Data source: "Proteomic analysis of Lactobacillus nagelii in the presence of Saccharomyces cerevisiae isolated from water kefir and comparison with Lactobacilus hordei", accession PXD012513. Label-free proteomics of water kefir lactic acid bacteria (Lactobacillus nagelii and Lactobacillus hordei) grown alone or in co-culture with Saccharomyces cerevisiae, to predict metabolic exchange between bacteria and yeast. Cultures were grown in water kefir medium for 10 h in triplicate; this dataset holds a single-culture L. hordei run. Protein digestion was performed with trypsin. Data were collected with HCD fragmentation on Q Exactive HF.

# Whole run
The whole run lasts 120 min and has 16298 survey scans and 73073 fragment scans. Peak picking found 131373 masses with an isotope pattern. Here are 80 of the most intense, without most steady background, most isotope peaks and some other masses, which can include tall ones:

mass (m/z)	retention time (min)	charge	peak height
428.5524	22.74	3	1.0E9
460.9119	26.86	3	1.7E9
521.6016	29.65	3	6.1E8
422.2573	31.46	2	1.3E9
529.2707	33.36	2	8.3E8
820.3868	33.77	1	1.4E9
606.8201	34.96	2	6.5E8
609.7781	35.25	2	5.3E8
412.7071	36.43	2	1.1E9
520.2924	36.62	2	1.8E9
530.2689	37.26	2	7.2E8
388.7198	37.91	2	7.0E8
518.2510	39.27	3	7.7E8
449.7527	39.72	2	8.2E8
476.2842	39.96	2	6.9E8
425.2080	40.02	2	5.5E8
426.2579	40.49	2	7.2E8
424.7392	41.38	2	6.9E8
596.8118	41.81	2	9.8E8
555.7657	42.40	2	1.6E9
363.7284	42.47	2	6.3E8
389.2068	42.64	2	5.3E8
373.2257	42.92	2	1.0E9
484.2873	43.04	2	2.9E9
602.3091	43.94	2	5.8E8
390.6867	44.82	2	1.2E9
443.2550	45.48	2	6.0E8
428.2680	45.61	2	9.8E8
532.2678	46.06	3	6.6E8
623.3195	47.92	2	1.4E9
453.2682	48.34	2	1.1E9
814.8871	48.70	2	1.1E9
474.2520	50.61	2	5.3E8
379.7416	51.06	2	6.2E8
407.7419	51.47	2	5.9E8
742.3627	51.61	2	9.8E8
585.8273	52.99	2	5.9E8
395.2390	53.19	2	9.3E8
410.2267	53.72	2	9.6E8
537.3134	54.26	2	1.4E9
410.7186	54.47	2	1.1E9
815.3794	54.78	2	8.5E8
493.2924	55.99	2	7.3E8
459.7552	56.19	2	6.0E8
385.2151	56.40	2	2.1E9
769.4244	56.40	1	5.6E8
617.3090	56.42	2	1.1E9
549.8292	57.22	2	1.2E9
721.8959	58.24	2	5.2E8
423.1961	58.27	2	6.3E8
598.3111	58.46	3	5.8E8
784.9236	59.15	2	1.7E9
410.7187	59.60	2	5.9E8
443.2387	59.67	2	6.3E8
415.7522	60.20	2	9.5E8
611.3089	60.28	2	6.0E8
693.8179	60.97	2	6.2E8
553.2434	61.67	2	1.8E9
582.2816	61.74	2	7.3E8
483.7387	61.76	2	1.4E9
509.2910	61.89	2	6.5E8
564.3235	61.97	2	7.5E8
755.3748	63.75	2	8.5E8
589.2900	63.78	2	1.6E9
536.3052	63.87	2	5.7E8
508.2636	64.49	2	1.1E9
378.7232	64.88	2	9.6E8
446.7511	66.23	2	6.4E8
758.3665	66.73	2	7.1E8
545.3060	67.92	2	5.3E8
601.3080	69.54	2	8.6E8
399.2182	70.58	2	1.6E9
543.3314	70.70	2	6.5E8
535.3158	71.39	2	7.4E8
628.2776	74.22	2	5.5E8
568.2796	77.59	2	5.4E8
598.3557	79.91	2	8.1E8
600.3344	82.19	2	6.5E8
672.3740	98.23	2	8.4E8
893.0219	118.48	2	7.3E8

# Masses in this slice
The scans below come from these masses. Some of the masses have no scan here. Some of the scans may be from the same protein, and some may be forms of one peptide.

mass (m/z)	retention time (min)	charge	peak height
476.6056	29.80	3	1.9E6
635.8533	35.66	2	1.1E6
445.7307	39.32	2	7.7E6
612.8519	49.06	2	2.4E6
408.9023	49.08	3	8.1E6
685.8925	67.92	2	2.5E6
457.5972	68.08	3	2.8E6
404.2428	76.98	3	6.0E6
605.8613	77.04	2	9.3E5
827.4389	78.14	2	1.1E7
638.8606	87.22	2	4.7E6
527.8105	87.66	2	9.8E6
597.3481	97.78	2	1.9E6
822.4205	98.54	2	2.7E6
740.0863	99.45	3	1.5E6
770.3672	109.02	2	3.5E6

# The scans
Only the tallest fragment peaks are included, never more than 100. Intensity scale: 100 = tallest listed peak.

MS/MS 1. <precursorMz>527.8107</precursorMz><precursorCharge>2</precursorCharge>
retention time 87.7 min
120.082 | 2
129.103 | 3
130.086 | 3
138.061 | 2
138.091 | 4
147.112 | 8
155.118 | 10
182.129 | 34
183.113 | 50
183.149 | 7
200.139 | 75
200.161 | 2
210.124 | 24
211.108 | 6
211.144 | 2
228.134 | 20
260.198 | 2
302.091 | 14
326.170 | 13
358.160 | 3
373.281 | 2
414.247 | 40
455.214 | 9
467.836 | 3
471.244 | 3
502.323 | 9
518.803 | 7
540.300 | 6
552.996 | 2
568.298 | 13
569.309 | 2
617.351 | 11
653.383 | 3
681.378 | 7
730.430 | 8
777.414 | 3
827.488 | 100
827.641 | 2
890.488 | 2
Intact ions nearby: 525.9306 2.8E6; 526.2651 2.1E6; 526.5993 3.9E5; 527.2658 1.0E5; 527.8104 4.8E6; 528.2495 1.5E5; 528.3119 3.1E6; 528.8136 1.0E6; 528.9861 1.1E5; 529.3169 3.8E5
Candidates:
1. QVPLDELLK [99%]
Protein: Hydroxyacid dehydrogenase (BSQ49_11500, A0A3Q8CEN8, Liquorilactobacillus hordei)
Marked peaks: 147.112 y1, 260.198 y2, 373.281 y3, 502.323 y4, 617.351 y5, 730.430 y6, 827.488 y7, 414.247 y7^2, 228.134 b2, 129.103 y1-18, 130.086 y1-17, 210.124 b2-18, 211.108 b2-17, 777.414 b7-18, 200.139 a2, 518.803 p-18^2, 183.149 int(PL-28), 211.144 int(PL), 326.170 int(PLD), 358.160 int(LDE), 455.214 int(PLDE), 471.244 int(LDEL), 568.298 int(PLDEL), 681.378 int(PLDELL)

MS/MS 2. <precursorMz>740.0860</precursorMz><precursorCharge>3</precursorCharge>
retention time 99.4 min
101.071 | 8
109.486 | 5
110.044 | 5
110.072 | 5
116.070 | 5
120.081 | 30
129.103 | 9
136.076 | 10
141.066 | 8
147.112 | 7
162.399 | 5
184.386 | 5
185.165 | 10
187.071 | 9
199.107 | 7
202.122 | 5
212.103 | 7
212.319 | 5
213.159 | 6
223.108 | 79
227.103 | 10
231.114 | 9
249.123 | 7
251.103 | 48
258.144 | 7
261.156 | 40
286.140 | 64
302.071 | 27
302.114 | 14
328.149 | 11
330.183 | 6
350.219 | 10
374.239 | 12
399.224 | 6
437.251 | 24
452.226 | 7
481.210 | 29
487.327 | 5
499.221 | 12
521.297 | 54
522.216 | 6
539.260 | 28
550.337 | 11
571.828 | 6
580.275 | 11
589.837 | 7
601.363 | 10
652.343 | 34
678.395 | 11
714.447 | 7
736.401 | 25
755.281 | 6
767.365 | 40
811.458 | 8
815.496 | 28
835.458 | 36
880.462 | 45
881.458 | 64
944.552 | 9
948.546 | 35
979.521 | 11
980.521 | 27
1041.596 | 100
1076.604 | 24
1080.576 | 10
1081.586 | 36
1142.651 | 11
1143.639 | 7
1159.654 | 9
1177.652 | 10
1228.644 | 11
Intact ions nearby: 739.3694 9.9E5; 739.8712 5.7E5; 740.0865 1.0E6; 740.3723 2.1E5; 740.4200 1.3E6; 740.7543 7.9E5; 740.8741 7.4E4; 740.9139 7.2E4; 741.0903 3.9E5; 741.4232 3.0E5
Candidates:
1. ADVISLHVIQTPETLNLINK [99%]
Protein: Hydroxyacid dehydrogenase (BSQ49_11500, A0A3Q8CEN8, Liquorilactobacillus hordei)
Marked peaks: 147.112 y1, 261.156 y2, 374.239 y3, 487.327 y4, 601.363 y5, 714.447 y6, 815.496 y7, 944.552 y8, 1041.596 y9, 521.297 y9^2, 1142.651 y10, 571.828 y10^2, 187.071 b2, 286.140 b3, 399.224 b4, 736.401 b7, 835.458 b8, 948.546 b9, 1076.604 b10, 1177.652 b11, 129.103 y1-18, 1159.654 b11-18, 258.144 a3, 328.149 int(TPE), 350.219 int(LHV), 437.251 int(SLHV), 101.071 imm(Q), 110.072 imm(H)

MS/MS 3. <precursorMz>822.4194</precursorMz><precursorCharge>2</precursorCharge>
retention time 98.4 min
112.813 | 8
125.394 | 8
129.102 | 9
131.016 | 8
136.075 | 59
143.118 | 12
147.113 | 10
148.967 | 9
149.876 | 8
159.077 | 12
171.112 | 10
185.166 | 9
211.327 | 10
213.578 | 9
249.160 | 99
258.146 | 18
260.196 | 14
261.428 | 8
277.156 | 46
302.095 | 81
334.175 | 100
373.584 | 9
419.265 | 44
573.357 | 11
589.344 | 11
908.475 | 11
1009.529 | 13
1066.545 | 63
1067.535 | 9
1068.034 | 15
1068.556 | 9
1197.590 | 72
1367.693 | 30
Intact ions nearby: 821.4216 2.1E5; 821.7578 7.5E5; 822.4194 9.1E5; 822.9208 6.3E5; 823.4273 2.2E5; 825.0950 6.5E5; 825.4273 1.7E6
Candidates:
1. YIGIMGTGYDVVDIK [99%]
Protein: Hydroxyacid dehydrogenase (BSQ49_11500, A0A3Q8CEN8, Liquorilactobacillus hordei)
Marked peaks: 147.113 y1, 260.196 y2, 573.357 y5, 908.475 y8, 1009.529 y9, 1066.545 y10, 1197.590 y11, 1367.693 y13, 277.156 b2, 334.175 b3, 129.102 y1-18, 249.160 a2, 143.118 int(IG-28), 159.077 int(GT), 171.112 int(IG), 136.075 imm(Y)

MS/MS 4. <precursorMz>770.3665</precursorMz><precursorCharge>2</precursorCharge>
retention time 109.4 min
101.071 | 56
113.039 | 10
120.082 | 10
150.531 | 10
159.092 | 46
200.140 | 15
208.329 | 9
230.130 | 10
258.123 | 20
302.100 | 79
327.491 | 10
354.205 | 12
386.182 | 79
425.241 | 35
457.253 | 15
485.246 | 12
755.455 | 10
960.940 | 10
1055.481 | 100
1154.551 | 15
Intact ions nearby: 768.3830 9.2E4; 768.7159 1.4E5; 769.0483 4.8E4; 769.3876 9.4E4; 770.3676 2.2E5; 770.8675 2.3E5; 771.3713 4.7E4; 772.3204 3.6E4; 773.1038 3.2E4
Candidates:
1. WAQVPDFTFWDK [90%]
Protein: Hydroxyacid dehydrogenase (BSQ49_11500, A0A3Q8CEN8, Liquorilactobacillus hordei)
Marked peaks: 1055.481 y8, 1154.551 y9, 258.123 b2, 386.182 b3, 485.246 b4, 230.130 a2, 457.253 a4, 101.071 imm(Q), 120.082 imm(F), 159.092 imm(W)

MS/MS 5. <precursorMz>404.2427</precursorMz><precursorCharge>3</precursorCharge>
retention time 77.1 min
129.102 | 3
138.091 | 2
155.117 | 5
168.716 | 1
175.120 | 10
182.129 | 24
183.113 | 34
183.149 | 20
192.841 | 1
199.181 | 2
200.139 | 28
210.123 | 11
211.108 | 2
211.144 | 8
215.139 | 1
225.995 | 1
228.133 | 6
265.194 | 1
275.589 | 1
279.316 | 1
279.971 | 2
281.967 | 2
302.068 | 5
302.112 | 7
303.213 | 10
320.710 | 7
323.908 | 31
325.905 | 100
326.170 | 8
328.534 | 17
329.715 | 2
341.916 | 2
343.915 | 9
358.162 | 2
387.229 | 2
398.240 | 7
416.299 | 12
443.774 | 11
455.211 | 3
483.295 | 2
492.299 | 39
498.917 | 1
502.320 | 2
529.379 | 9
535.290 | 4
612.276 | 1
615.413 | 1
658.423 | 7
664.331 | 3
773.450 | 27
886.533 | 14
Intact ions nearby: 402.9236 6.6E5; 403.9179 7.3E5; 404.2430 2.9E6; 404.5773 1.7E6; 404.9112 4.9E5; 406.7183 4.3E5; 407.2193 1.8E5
Relative to scan 1, the neutral mass is about 156.10 Da heavier. Recurring here: scan 1's b2. Shifted by that mass: that scan's y1 to 303.213 (y2 here), y2 to 416.299 (y3 here), y3 to 529.379 (y4 here), y4 to 658.423 (y5 here), y5 to 773.450 (y6 here).
Candidates:
1. QVPLDELLKR [99%]
Protein: Hydroxyacid dehydrogenase (BSQ49_11500, A0A3Q8CEN8, Liquorilactobacillus hordei)
Marked peaks: 175.120 y1, 303.213 y2, 416.299 y3, 529.379 y4, 265.194 y4^2, 658.423 y5, 329.715 y5^2, 773.450 y6, 387.229 y6^2, 886.533 y7, 443.774 y7^2, 492.299 y8^2, 328.534 y8^3, 228.133 b2, 320.710 y5-18^2, 483.295 y8-18^2, 210.123 b2-18, 211.108 b2-17, 535.290 b5-18, 664.331 b6-18, 200.139 a2, 398.240 p-18^3, 183.149 int(PL-28), 211.144 int(PL), 326.170 int(PLD), 358.162 int(LDE), 455.211 int(PLDE)

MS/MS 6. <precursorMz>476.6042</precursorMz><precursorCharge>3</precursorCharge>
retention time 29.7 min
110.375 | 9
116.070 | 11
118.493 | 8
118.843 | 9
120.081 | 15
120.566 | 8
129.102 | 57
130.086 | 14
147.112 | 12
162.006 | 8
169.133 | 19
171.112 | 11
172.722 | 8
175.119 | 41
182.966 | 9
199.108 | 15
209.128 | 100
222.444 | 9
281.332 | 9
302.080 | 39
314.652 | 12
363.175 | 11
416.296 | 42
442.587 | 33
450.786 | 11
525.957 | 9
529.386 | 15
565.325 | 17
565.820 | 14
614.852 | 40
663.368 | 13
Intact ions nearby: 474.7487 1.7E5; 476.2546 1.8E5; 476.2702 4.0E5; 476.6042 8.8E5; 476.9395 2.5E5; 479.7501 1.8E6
Candidates:
1. TPVNDKNEIIKR selected as M+1 [99%]
Protein: Hydroxyacid dehydrogenase (BSQ49_11500, A0A3Q8CEN8, Liquorilactobacillus hordei)
Marked peaks: 175.119 y1, 416.296 y3, 529.386 y4, 450.786 y7^2, 565.325 y9^2, 614.852 y10^2, 663.368 y11^2, 442.587 y11^3, 199.108 b2, 171.112 a2

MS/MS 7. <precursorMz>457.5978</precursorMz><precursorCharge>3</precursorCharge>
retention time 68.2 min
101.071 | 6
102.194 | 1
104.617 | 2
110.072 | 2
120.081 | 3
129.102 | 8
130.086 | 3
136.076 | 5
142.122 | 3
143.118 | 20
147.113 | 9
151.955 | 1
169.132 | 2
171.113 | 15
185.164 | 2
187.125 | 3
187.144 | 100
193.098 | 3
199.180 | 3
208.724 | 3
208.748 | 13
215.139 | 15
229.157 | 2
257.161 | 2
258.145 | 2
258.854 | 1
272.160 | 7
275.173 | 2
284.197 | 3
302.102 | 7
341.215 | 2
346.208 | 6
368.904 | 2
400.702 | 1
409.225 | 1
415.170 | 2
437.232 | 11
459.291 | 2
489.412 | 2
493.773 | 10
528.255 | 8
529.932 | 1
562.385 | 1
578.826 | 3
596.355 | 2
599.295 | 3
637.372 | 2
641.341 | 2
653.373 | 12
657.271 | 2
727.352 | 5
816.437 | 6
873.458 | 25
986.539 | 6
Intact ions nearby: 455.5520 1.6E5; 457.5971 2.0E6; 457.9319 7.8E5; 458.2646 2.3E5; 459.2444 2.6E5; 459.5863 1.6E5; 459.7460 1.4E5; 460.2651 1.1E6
Candidates:
1. TLGLIGYGHIAQK [99%]
Protein: Hydroxyacid dehydrogenase (BSQ49_11500, A0A3Q8CEN8, Liquorilactobacillus hordei)
Marked peaks: 147.113 y1, 275.173 y2, 346.208 y3, 459.291 y4, 596.355 y5, 653.373 y6, 816.437 y7, 873.458 y8, 437.232 y8^2, 986.539 y9, 493.773 y9^2, 578.826 y11^2, 215.139 b2, 272.160 b3, 129.102 y1-18, 130.086 y1-17, 257.161 y2-18, 258.145 y2-17, 187.144 a2, 143.118 int(LG-28), 171.113 int(LG), 284.197 int(LGL), 341.215 int(GLIG), 415.170 int(GYGH), 101.071 imm(Q), 110.072 imm(H), 136.076 imm(Y)

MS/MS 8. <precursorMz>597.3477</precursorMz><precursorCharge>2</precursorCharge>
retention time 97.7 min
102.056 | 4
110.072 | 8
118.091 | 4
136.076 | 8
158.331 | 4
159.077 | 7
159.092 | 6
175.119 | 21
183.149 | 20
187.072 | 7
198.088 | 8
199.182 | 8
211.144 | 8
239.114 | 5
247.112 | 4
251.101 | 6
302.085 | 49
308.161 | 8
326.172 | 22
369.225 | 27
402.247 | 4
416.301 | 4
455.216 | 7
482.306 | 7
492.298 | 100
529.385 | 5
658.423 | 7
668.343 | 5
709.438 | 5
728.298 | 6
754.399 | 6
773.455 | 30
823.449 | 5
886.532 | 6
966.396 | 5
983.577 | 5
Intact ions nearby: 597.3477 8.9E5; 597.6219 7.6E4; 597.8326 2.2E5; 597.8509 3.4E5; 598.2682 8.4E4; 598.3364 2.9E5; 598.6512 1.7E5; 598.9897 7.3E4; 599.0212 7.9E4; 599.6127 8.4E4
Compared with scan 5, this peptide measures about 17.03 Da lighter. Shared peaks include scan 5's y1, y3, y4, y5, y6, y7 and y8^2.
Candidates:
1. (pyro)-QVPLDELLKR [99%]
Protein: Hydroxyacid dehydrogenase (BSQ49_11500, A0A3Q8CEN8, Liquorilactobacillus hordei)
Marked peaks: 175.119 y1, 416.301 y3, 529.385 y4, 658.423 y5, 773.455 y6, 886.532 y7, 983.577 y8, 492.298 y8^2, 308.161 b3, 183.149 int(PL-28), 211.144 int(PL), 326.172 int(PLD), 455.216 int(PLDE), 102.056 imm(E)

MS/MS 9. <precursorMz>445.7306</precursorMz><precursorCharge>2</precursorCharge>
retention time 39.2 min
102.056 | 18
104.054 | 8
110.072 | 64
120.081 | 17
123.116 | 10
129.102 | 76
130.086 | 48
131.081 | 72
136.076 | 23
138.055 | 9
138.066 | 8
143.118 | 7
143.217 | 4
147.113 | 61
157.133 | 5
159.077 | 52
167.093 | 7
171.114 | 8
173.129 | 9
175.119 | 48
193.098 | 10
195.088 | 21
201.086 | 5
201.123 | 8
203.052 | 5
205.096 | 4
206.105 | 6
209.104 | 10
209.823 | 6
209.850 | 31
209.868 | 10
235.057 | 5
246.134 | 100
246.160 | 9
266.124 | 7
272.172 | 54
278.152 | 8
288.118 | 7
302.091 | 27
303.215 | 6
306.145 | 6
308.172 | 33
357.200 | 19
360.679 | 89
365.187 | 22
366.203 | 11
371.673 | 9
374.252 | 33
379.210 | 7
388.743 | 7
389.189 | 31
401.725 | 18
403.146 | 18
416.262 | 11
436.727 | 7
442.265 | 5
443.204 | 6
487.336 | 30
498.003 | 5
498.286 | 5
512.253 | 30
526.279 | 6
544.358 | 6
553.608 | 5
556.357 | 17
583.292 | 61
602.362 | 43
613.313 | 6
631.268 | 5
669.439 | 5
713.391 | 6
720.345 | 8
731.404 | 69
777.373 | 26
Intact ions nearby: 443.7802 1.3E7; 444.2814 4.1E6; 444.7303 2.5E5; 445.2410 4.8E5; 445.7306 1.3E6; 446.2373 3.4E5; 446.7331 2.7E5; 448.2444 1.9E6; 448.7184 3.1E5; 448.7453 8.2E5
Candidates:
1. LGHAFSMK [99%]
Protein: Hydroxyacid dehydrogenase (BSQ49_11500, A0A3Q8CEN8, Liquorilactobacillus hordei)
Marked peaks: 147.113 y1, 278.152 y2, 365.187 y3, 512.253 y4, 583.292 y5, 720.345 y6, 360.679 y6^2, 777.373 y7, 389.189 y7^2, 171.114 b2, 308.172 b3, 379.210 b4, 526.279 b5, 613.313 b6, 129.102 y1-18, 130.086 y1-17, 143.118 a2, 498.286 a5, 436.727 p-18^2, 266.124 int(GHA), 306.145 int(AFS), 443.204 int(HAFS), 104.054 imm(M), 110.072 imm(H), 120.081 imm(F)

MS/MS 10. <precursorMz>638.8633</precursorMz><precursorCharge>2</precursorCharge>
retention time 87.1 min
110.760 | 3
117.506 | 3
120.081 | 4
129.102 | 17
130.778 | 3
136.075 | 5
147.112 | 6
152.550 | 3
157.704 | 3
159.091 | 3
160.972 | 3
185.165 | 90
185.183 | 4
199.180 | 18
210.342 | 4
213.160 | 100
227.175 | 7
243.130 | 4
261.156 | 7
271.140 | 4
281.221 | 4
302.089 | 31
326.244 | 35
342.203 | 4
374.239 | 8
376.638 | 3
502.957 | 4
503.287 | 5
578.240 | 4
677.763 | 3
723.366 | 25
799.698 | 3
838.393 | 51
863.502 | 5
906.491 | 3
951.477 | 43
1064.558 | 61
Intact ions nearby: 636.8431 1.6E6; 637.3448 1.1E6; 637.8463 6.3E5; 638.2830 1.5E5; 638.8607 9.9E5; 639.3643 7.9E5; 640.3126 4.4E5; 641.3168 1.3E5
Candidates:
1. IVLLDGYELNK [99%]
Protein: Hydroxyacid dehydrogenase (BSQ49_11500, A0A3Q8CEN8, Liquorilactobacillus hordei)
Marked peaks: 147.112 y1, 261.156 y2, 374.239 y3, 503.287 y4, 723.366 y6, 838.393 y7, 951.477 y8, 1064.558 y9, 213.160 b2, 326.244 b3, 129.102 y1-18, 185.165 a2, 199.180 int(LL-28), 227.175 int(LL), 342.203 int(LLD), 136.075 imm(Y)

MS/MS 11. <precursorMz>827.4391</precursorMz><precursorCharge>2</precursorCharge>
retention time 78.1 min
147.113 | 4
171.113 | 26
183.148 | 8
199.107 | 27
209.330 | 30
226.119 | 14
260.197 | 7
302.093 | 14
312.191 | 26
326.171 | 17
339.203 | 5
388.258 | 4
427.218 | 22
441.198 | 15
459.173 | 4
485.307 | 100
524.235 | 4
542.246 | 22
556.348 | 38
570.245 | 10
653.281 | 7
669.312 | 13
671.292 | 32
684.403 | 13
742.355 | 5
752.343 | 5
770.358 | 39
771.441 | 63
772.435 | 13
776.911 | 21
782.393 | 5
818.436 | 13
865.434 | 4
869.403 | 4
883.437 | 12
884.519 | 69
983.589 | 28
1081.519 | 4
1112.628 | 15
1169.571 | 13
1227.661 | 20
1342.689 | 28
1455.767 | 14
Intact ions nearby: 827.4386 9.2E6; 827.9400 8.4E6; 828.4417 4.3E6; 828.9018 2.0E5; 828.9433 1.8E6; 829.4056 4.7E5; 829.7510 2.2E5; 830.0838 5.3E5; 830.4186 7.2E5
Candidates:
1. TPLDDEVISQAPQLK [99%]
Protein: Hydroxyacid dehydrogenase (BSQ49_11500, A0A3Q8CEN8, Liquorilactobacillus hordei)
Marked peaks: 147.113 y1, 260.197 y2, 388.258 y3, 485.307 y4, 556.348 y5, 684.403 y6, 771.441 y7, 884.519 y8, 983.589 y9, 1112.628 y10, 1227.661 y11, 1342.689 y12, 1455.767 y13, 776.911 y14^2, 199.107 b2, 312.191 b3, 427.218 b4, 542.246 b5, 671.292 b6, 770.358 b7, 883.437 b8, 1169.571 b11, 524.235 b5-18, 653.281 b6-18, 752.343 b7-18, 865.434 b8-18, 1081.519 b10-17, 171.113 a2, 818.436 p-18^2, 226.119 int(PQ), 326.171 int(PLD), 339.203 int(PQL), 441.198 int(PLDD), 459.173 int(DDEV), 570.245 int(PLDDE), 669.312 int(PLDDEV)

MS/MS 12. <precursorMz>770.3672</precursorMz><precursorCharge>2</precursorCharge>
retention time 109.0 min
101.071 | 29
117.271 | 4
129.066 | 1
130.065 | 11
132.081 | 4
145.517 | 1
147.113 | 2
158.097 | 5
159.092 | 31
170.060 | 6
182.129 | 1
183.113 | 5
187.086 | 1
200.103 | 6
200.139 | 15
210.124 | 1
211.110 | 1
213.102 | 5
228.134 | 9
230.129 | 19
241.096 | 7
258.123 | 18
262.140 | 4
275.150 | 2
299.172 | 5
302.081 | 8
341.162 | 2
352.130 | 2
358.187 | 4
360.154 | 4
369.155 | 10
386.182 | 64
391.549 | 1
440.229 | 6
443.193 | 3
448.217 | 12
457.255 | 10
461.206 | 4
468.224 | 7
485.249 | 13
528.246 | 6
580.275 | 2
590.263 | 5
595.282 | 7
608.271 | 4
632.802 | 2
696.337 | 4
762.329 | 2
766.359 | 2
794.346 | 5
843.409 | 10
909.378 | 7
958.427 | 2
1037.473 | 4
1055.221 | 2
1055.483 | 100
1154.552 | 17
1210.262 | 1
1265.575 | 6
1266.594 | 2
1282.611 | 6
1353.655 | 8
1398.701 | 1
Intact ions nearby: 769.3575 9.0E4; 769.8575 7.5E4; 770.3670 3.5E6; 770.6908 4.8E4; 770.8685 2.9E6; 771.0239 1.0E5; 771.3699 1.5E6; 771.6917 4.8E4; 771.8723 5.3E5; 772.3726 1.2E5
Same precursor as scan 4 and at about the same time. The peaks in common include that scan's b2, b3, b4, y8 and y9.
Candidates:
1. WAQVPDFTFWDK [99%]
Protein: Hydroxyacid dehydrogenase (BSQ49_11500, A0A3Q8CEN8, Liquorilactobacillus hordei)
Marked peaks: 147.113 y1, 262.140 y2, 448.217 y3, 595.282 y4, 696.337 y5, 843.409 y6, 958.427 y7, 1055.483 y8, 528.246 y8^2, 1154.552 y9, 1282.611 y10, 1353.655 y11, 258.123 b2, 386.182 b3, 485.249 b4, 1037.473 y8-18, 1265.575 y10-17, 632.802 y10-18^2, 369.155 b3-17, 468.224 b4-17, 230.129 a2, 358.187 a3, 457.255 a4, 200.103 int(AQ), 200.139 int(QV-28), 228.134 int(QV), 299.172 int(AQV), 360.154 int(PDF), 461.206 int(PDFT), 608.271 int(PDFTF), 794.346 int(PDFTFW), 101.071 imm(Q), 159.092 imm(W)

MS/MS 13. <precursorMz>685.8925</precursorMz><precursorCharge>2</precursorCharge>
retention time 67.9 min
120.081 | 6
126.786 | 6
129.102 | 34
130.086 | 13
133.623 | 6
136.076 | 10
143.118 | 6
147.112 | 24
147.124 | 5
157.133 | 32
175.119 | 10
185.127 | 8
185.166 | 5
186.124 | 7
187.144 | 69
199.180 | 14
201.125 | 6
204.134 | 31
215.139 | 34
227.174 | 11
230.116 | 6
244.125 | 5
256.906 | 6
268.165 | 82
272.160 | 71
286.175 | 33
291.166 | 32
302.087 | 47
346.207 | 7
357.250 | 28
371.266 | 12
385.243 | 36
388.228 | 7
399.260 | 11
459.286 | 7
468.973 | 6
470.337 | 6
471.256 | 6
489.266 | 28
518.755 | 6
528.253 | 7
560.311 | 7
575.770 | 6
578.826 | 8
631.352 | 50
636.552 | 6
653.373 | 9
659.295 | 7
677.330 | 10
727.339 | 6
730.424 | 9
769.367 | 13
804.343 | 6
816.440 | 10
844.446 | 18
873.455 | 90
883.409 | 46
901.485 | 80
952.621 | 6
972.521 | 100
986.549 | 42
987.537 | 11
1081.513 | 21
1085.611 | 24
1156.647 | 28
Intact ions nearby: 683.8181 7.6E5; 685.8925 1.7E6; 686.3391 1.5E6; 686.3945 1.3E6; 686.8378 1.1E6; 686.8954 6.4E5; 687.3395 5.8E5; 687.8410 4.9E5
Same neutral mass as scan 7, at another charge and at about the same time. Shared peaks include scan 7's b3, y1, y3, y6, y7, y8, y9 and y11^2.
Candidates:
1. TLGLIGYGHIAQK [99%]
Protein: Hydroxyacid dehydrogenase (BSQ49_11500, A0A3Q8CEN8, Liquorilactobacillus hordei)
Marked peaks: 147.112 y1, 346.207 y3, 653.373 y6, 816.440 y7, 873.455 y8, 986.549 y9, 1156.647 y11, 578.826 y11^2, 215.139 b2, 272.160 b3, 385.243 b4, 129.102 y1-18, 130.086 y1-17, 187.144 a2, 357.250 a4, 136.076 imm(Y)
Probably mixed in: ATLIAGNVATAAAAR (2+, m/z 685.89): 175.119 y1, 286.175 b3, 388.228 y4, 399.260 b4, 560.311 y6, 631.352 y7, 730.424 y8, 901.485 y10, 972.521 y11, 1085.611 y12

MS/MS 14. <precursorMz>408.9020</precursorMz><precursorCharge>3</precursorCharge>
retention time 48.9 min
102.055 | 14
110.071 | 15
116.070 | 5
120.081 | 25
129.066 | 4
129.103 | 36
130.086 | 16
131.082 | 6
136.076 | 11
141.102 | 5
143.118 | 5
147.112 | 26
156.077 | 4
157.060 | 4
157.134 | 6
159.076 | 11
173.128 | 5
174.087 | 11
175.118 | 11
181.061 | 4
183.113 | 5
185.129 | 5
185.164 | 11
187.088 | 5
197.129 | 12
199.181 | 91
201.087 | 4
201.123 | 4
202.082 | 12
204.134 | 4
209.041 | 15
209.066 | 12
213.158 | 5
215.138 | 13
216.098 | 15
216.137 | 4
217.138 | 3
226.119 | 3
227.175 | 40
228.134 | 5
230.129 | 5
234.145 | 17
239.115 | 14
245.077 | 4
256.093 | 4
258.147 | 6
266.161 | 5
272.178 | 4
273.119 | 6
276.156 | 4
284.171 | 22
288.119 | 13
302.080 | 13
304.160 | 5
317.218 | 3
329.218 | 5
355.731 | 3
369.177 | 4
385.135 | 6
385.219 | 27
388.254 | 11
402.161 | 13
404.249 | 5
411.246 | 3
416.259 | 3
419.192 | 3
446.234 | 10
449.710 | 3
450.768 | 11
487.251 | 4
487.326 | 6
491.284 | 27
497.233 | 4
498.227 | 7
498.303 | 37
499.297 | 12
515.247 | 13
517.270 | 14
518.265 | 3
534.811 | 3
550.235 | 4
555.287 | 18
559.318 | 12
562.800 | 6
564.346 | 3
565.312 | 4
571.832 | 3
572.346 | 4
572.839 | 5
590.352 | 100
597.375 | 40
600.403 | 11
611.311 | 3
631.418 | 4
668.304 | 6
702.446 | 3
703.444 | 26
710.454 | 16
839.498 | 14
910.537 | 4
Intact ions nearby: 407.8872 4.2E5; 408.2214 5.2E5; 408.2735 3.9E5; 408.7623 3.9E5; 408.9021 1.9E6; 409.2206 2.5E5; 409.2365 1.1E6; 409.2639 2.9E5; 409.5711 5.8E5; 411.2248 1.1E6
Candidates:
1. INSAEIVITHK [99%]
Protein: Hydroxyacid dehydrogenase (BSQ49_11500, A0A3Q8CEN8, Liquorilactobacillus hordei)
Marked peaks: 147.112 y1, 284.171 y2, 385.219 y3, 498.303 y4, 597.375 y5, 710.454 y6, 355.731 y6^2, 839.498 y7, 910.537 y8, 228.134 b2, 515.247 b5, 129.103 y1-18, 130.086 y1-17, 266.161 y2-18, 411.246 y7-18^2, 369.177 b4-17, 497.233 b5-18, 611.311 b6-17, 487.251 a5, 273.119 int(NSA), 288.119 int(SAE), 402.161 int(NSAE), 102.055 imm(E), 110.071 imm(H)

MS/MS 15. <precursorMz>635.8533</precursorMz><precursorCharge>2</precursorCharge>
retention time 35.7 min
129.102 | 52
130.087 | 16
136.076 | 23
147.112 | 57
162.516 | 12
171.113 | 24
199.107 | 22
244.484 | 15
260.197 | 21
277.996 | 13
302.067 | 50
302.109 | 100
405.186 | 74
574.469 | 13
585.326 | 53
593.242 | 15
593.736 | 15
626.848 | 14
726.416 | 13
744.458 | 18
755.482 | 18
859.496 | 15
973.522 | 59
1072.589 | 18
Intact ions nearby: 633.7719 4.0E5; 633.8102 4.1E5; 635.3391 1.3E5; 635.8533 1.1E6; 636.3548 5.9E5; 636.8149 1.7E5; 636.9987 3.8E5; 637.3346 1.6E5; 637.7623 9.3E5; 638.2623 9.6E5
Candidates:
1. TPVNDKNEIIK [99%]
Protein: Hydroxyacid dehydrogenase (BSQ49_11500, A0A3Q8CEN8, Liquorilactobacillus hordei)
Marked peaks: 147.112 y1, 260.197 y2, 744.458 y6, 859.496 y7, 973.522 y8, 1072.589 y9, 585.326 y10^2, 199.107 b2, 129.102 y1-18, 130.087 y1-17, 171.113 a2, 626.848 p-18^2

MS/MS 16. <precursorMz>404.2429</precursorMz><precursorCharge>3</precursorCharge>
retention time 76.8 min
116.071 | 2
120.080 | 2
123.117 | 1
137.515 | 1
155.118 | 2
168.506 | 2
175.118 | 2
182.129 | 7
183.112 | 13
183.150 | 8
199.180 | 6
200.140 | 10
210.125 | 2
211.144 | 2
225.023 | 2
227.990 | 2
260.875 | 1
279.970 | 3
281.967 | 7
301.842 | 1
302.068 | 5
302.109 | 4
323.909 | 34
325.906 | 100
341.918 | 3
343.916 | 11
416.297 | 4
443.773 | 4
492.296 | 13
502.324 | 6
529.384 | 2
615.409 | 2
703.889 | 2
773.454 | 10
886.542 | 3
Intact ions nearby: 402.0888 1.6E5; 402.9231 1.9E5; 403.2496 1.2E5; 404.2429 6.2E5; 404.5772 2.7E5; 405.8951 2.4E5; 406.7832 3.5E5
The same precursor as scan 5 and at about the same time. Shared peaks include that scan's y1, y3, y4, y6, y7, y7^2 and y8^2.
Candidates:
1. QVPLDELLKR [99%]
Protein: Hydroxyacid dehydrogenase (BSQ49_11500, A0A3Q8CEN8, Liquorilactobacillus hordei)
Marked peaks: 175.118 y1, 416.297 y3, 529.384 y4, 773.454 y6, 886.542 y7, 443.773 y7^2, 492.296 y8^2, 210.125 b2-18, 200.140 a2

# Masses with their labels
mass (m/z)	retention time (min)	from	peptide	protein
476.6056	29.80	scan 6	TPVNDKNEIIKR selected as M+1	Hydroxyacid dehydrogenase (A0A3Q8CEN8)
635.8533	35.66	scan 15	TPVNDKNEIIK	Hydroxyacid dehydrogenase (A0A3Q8CEN8)
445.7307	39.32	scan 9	LGHAFSMK	Hydroxyacid dehydrogenase (A0A3Q8CEN8)
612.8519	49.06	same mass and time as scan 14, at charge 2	INSAEIVITHK	Hydroxyacid dehydrogenase (A0A3Q8CEN8)
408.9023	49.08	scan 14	INSAEIVITHK	Hydroxyacid dehydrogenase (A0A3Q8CEN8)
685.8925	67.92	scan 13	TLGLIGYGHIAQK	Hydroxyacid dehydrogenase (A0A3Q8CEN8)
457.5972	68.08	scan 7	TLGLIGYGHIAQK	Hydroxyacid dehydrogenase (A0A3Q8CEN8)
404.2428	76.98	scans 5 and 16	QVPLDELLKR	Hydroxyacid dehydrogenase (A0A3Q8CEN8)
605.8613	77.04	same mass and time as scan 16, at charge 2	QVPLDELLKR	Hydroxyacid dehydrogenase (A0A3Q8CEN8)
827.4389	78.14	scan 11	TPLDDEVISQAPQLK	Hydroxyacid dehydrogenase (A0A3Q8CEN8)
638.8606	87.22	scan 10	IVLLDGYELNK	Hydroxyacid dehydrogenase (A0A3Q8CEN8)
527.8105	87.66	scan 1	QVPLDELLK	Hydroxyacid dehydrogenase (A0A3Q8CEN8)
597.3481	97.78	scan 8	(pyro)-QVPLDELLKR	Hydroxyacid dehydrogenase (A0A3Q8CEN8)
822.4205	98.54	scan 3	YIGIMGTGYDVVDIK	Hydroxyacid dehydrogenase (A0A3Q8CEN8)
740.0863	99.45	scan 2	ADVISLHVIQTPETLNLINK	Hydroxyacid dehydrogenase (A0A3Q8CEN8)
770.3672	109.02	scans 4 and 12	WAQVPDFTFWDK	Hydroxyacid dehydrogenase (A0A3Q8CEN8)

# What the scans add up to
- Scans 1, 2, 3, 4, 5, 6, 7, 8, 9, 10, 11, 12, 13, 14, 15 and 16: 12 peptides of Hydroxyacid dehydrogenase (BSQ49_11500, A0A3Q8CEN8, Liquorilactobacillus hordei). These scans cover residues 3-13, 32-84, 131-142, 151-163, 167-174 and 192-221 of its 319 residues.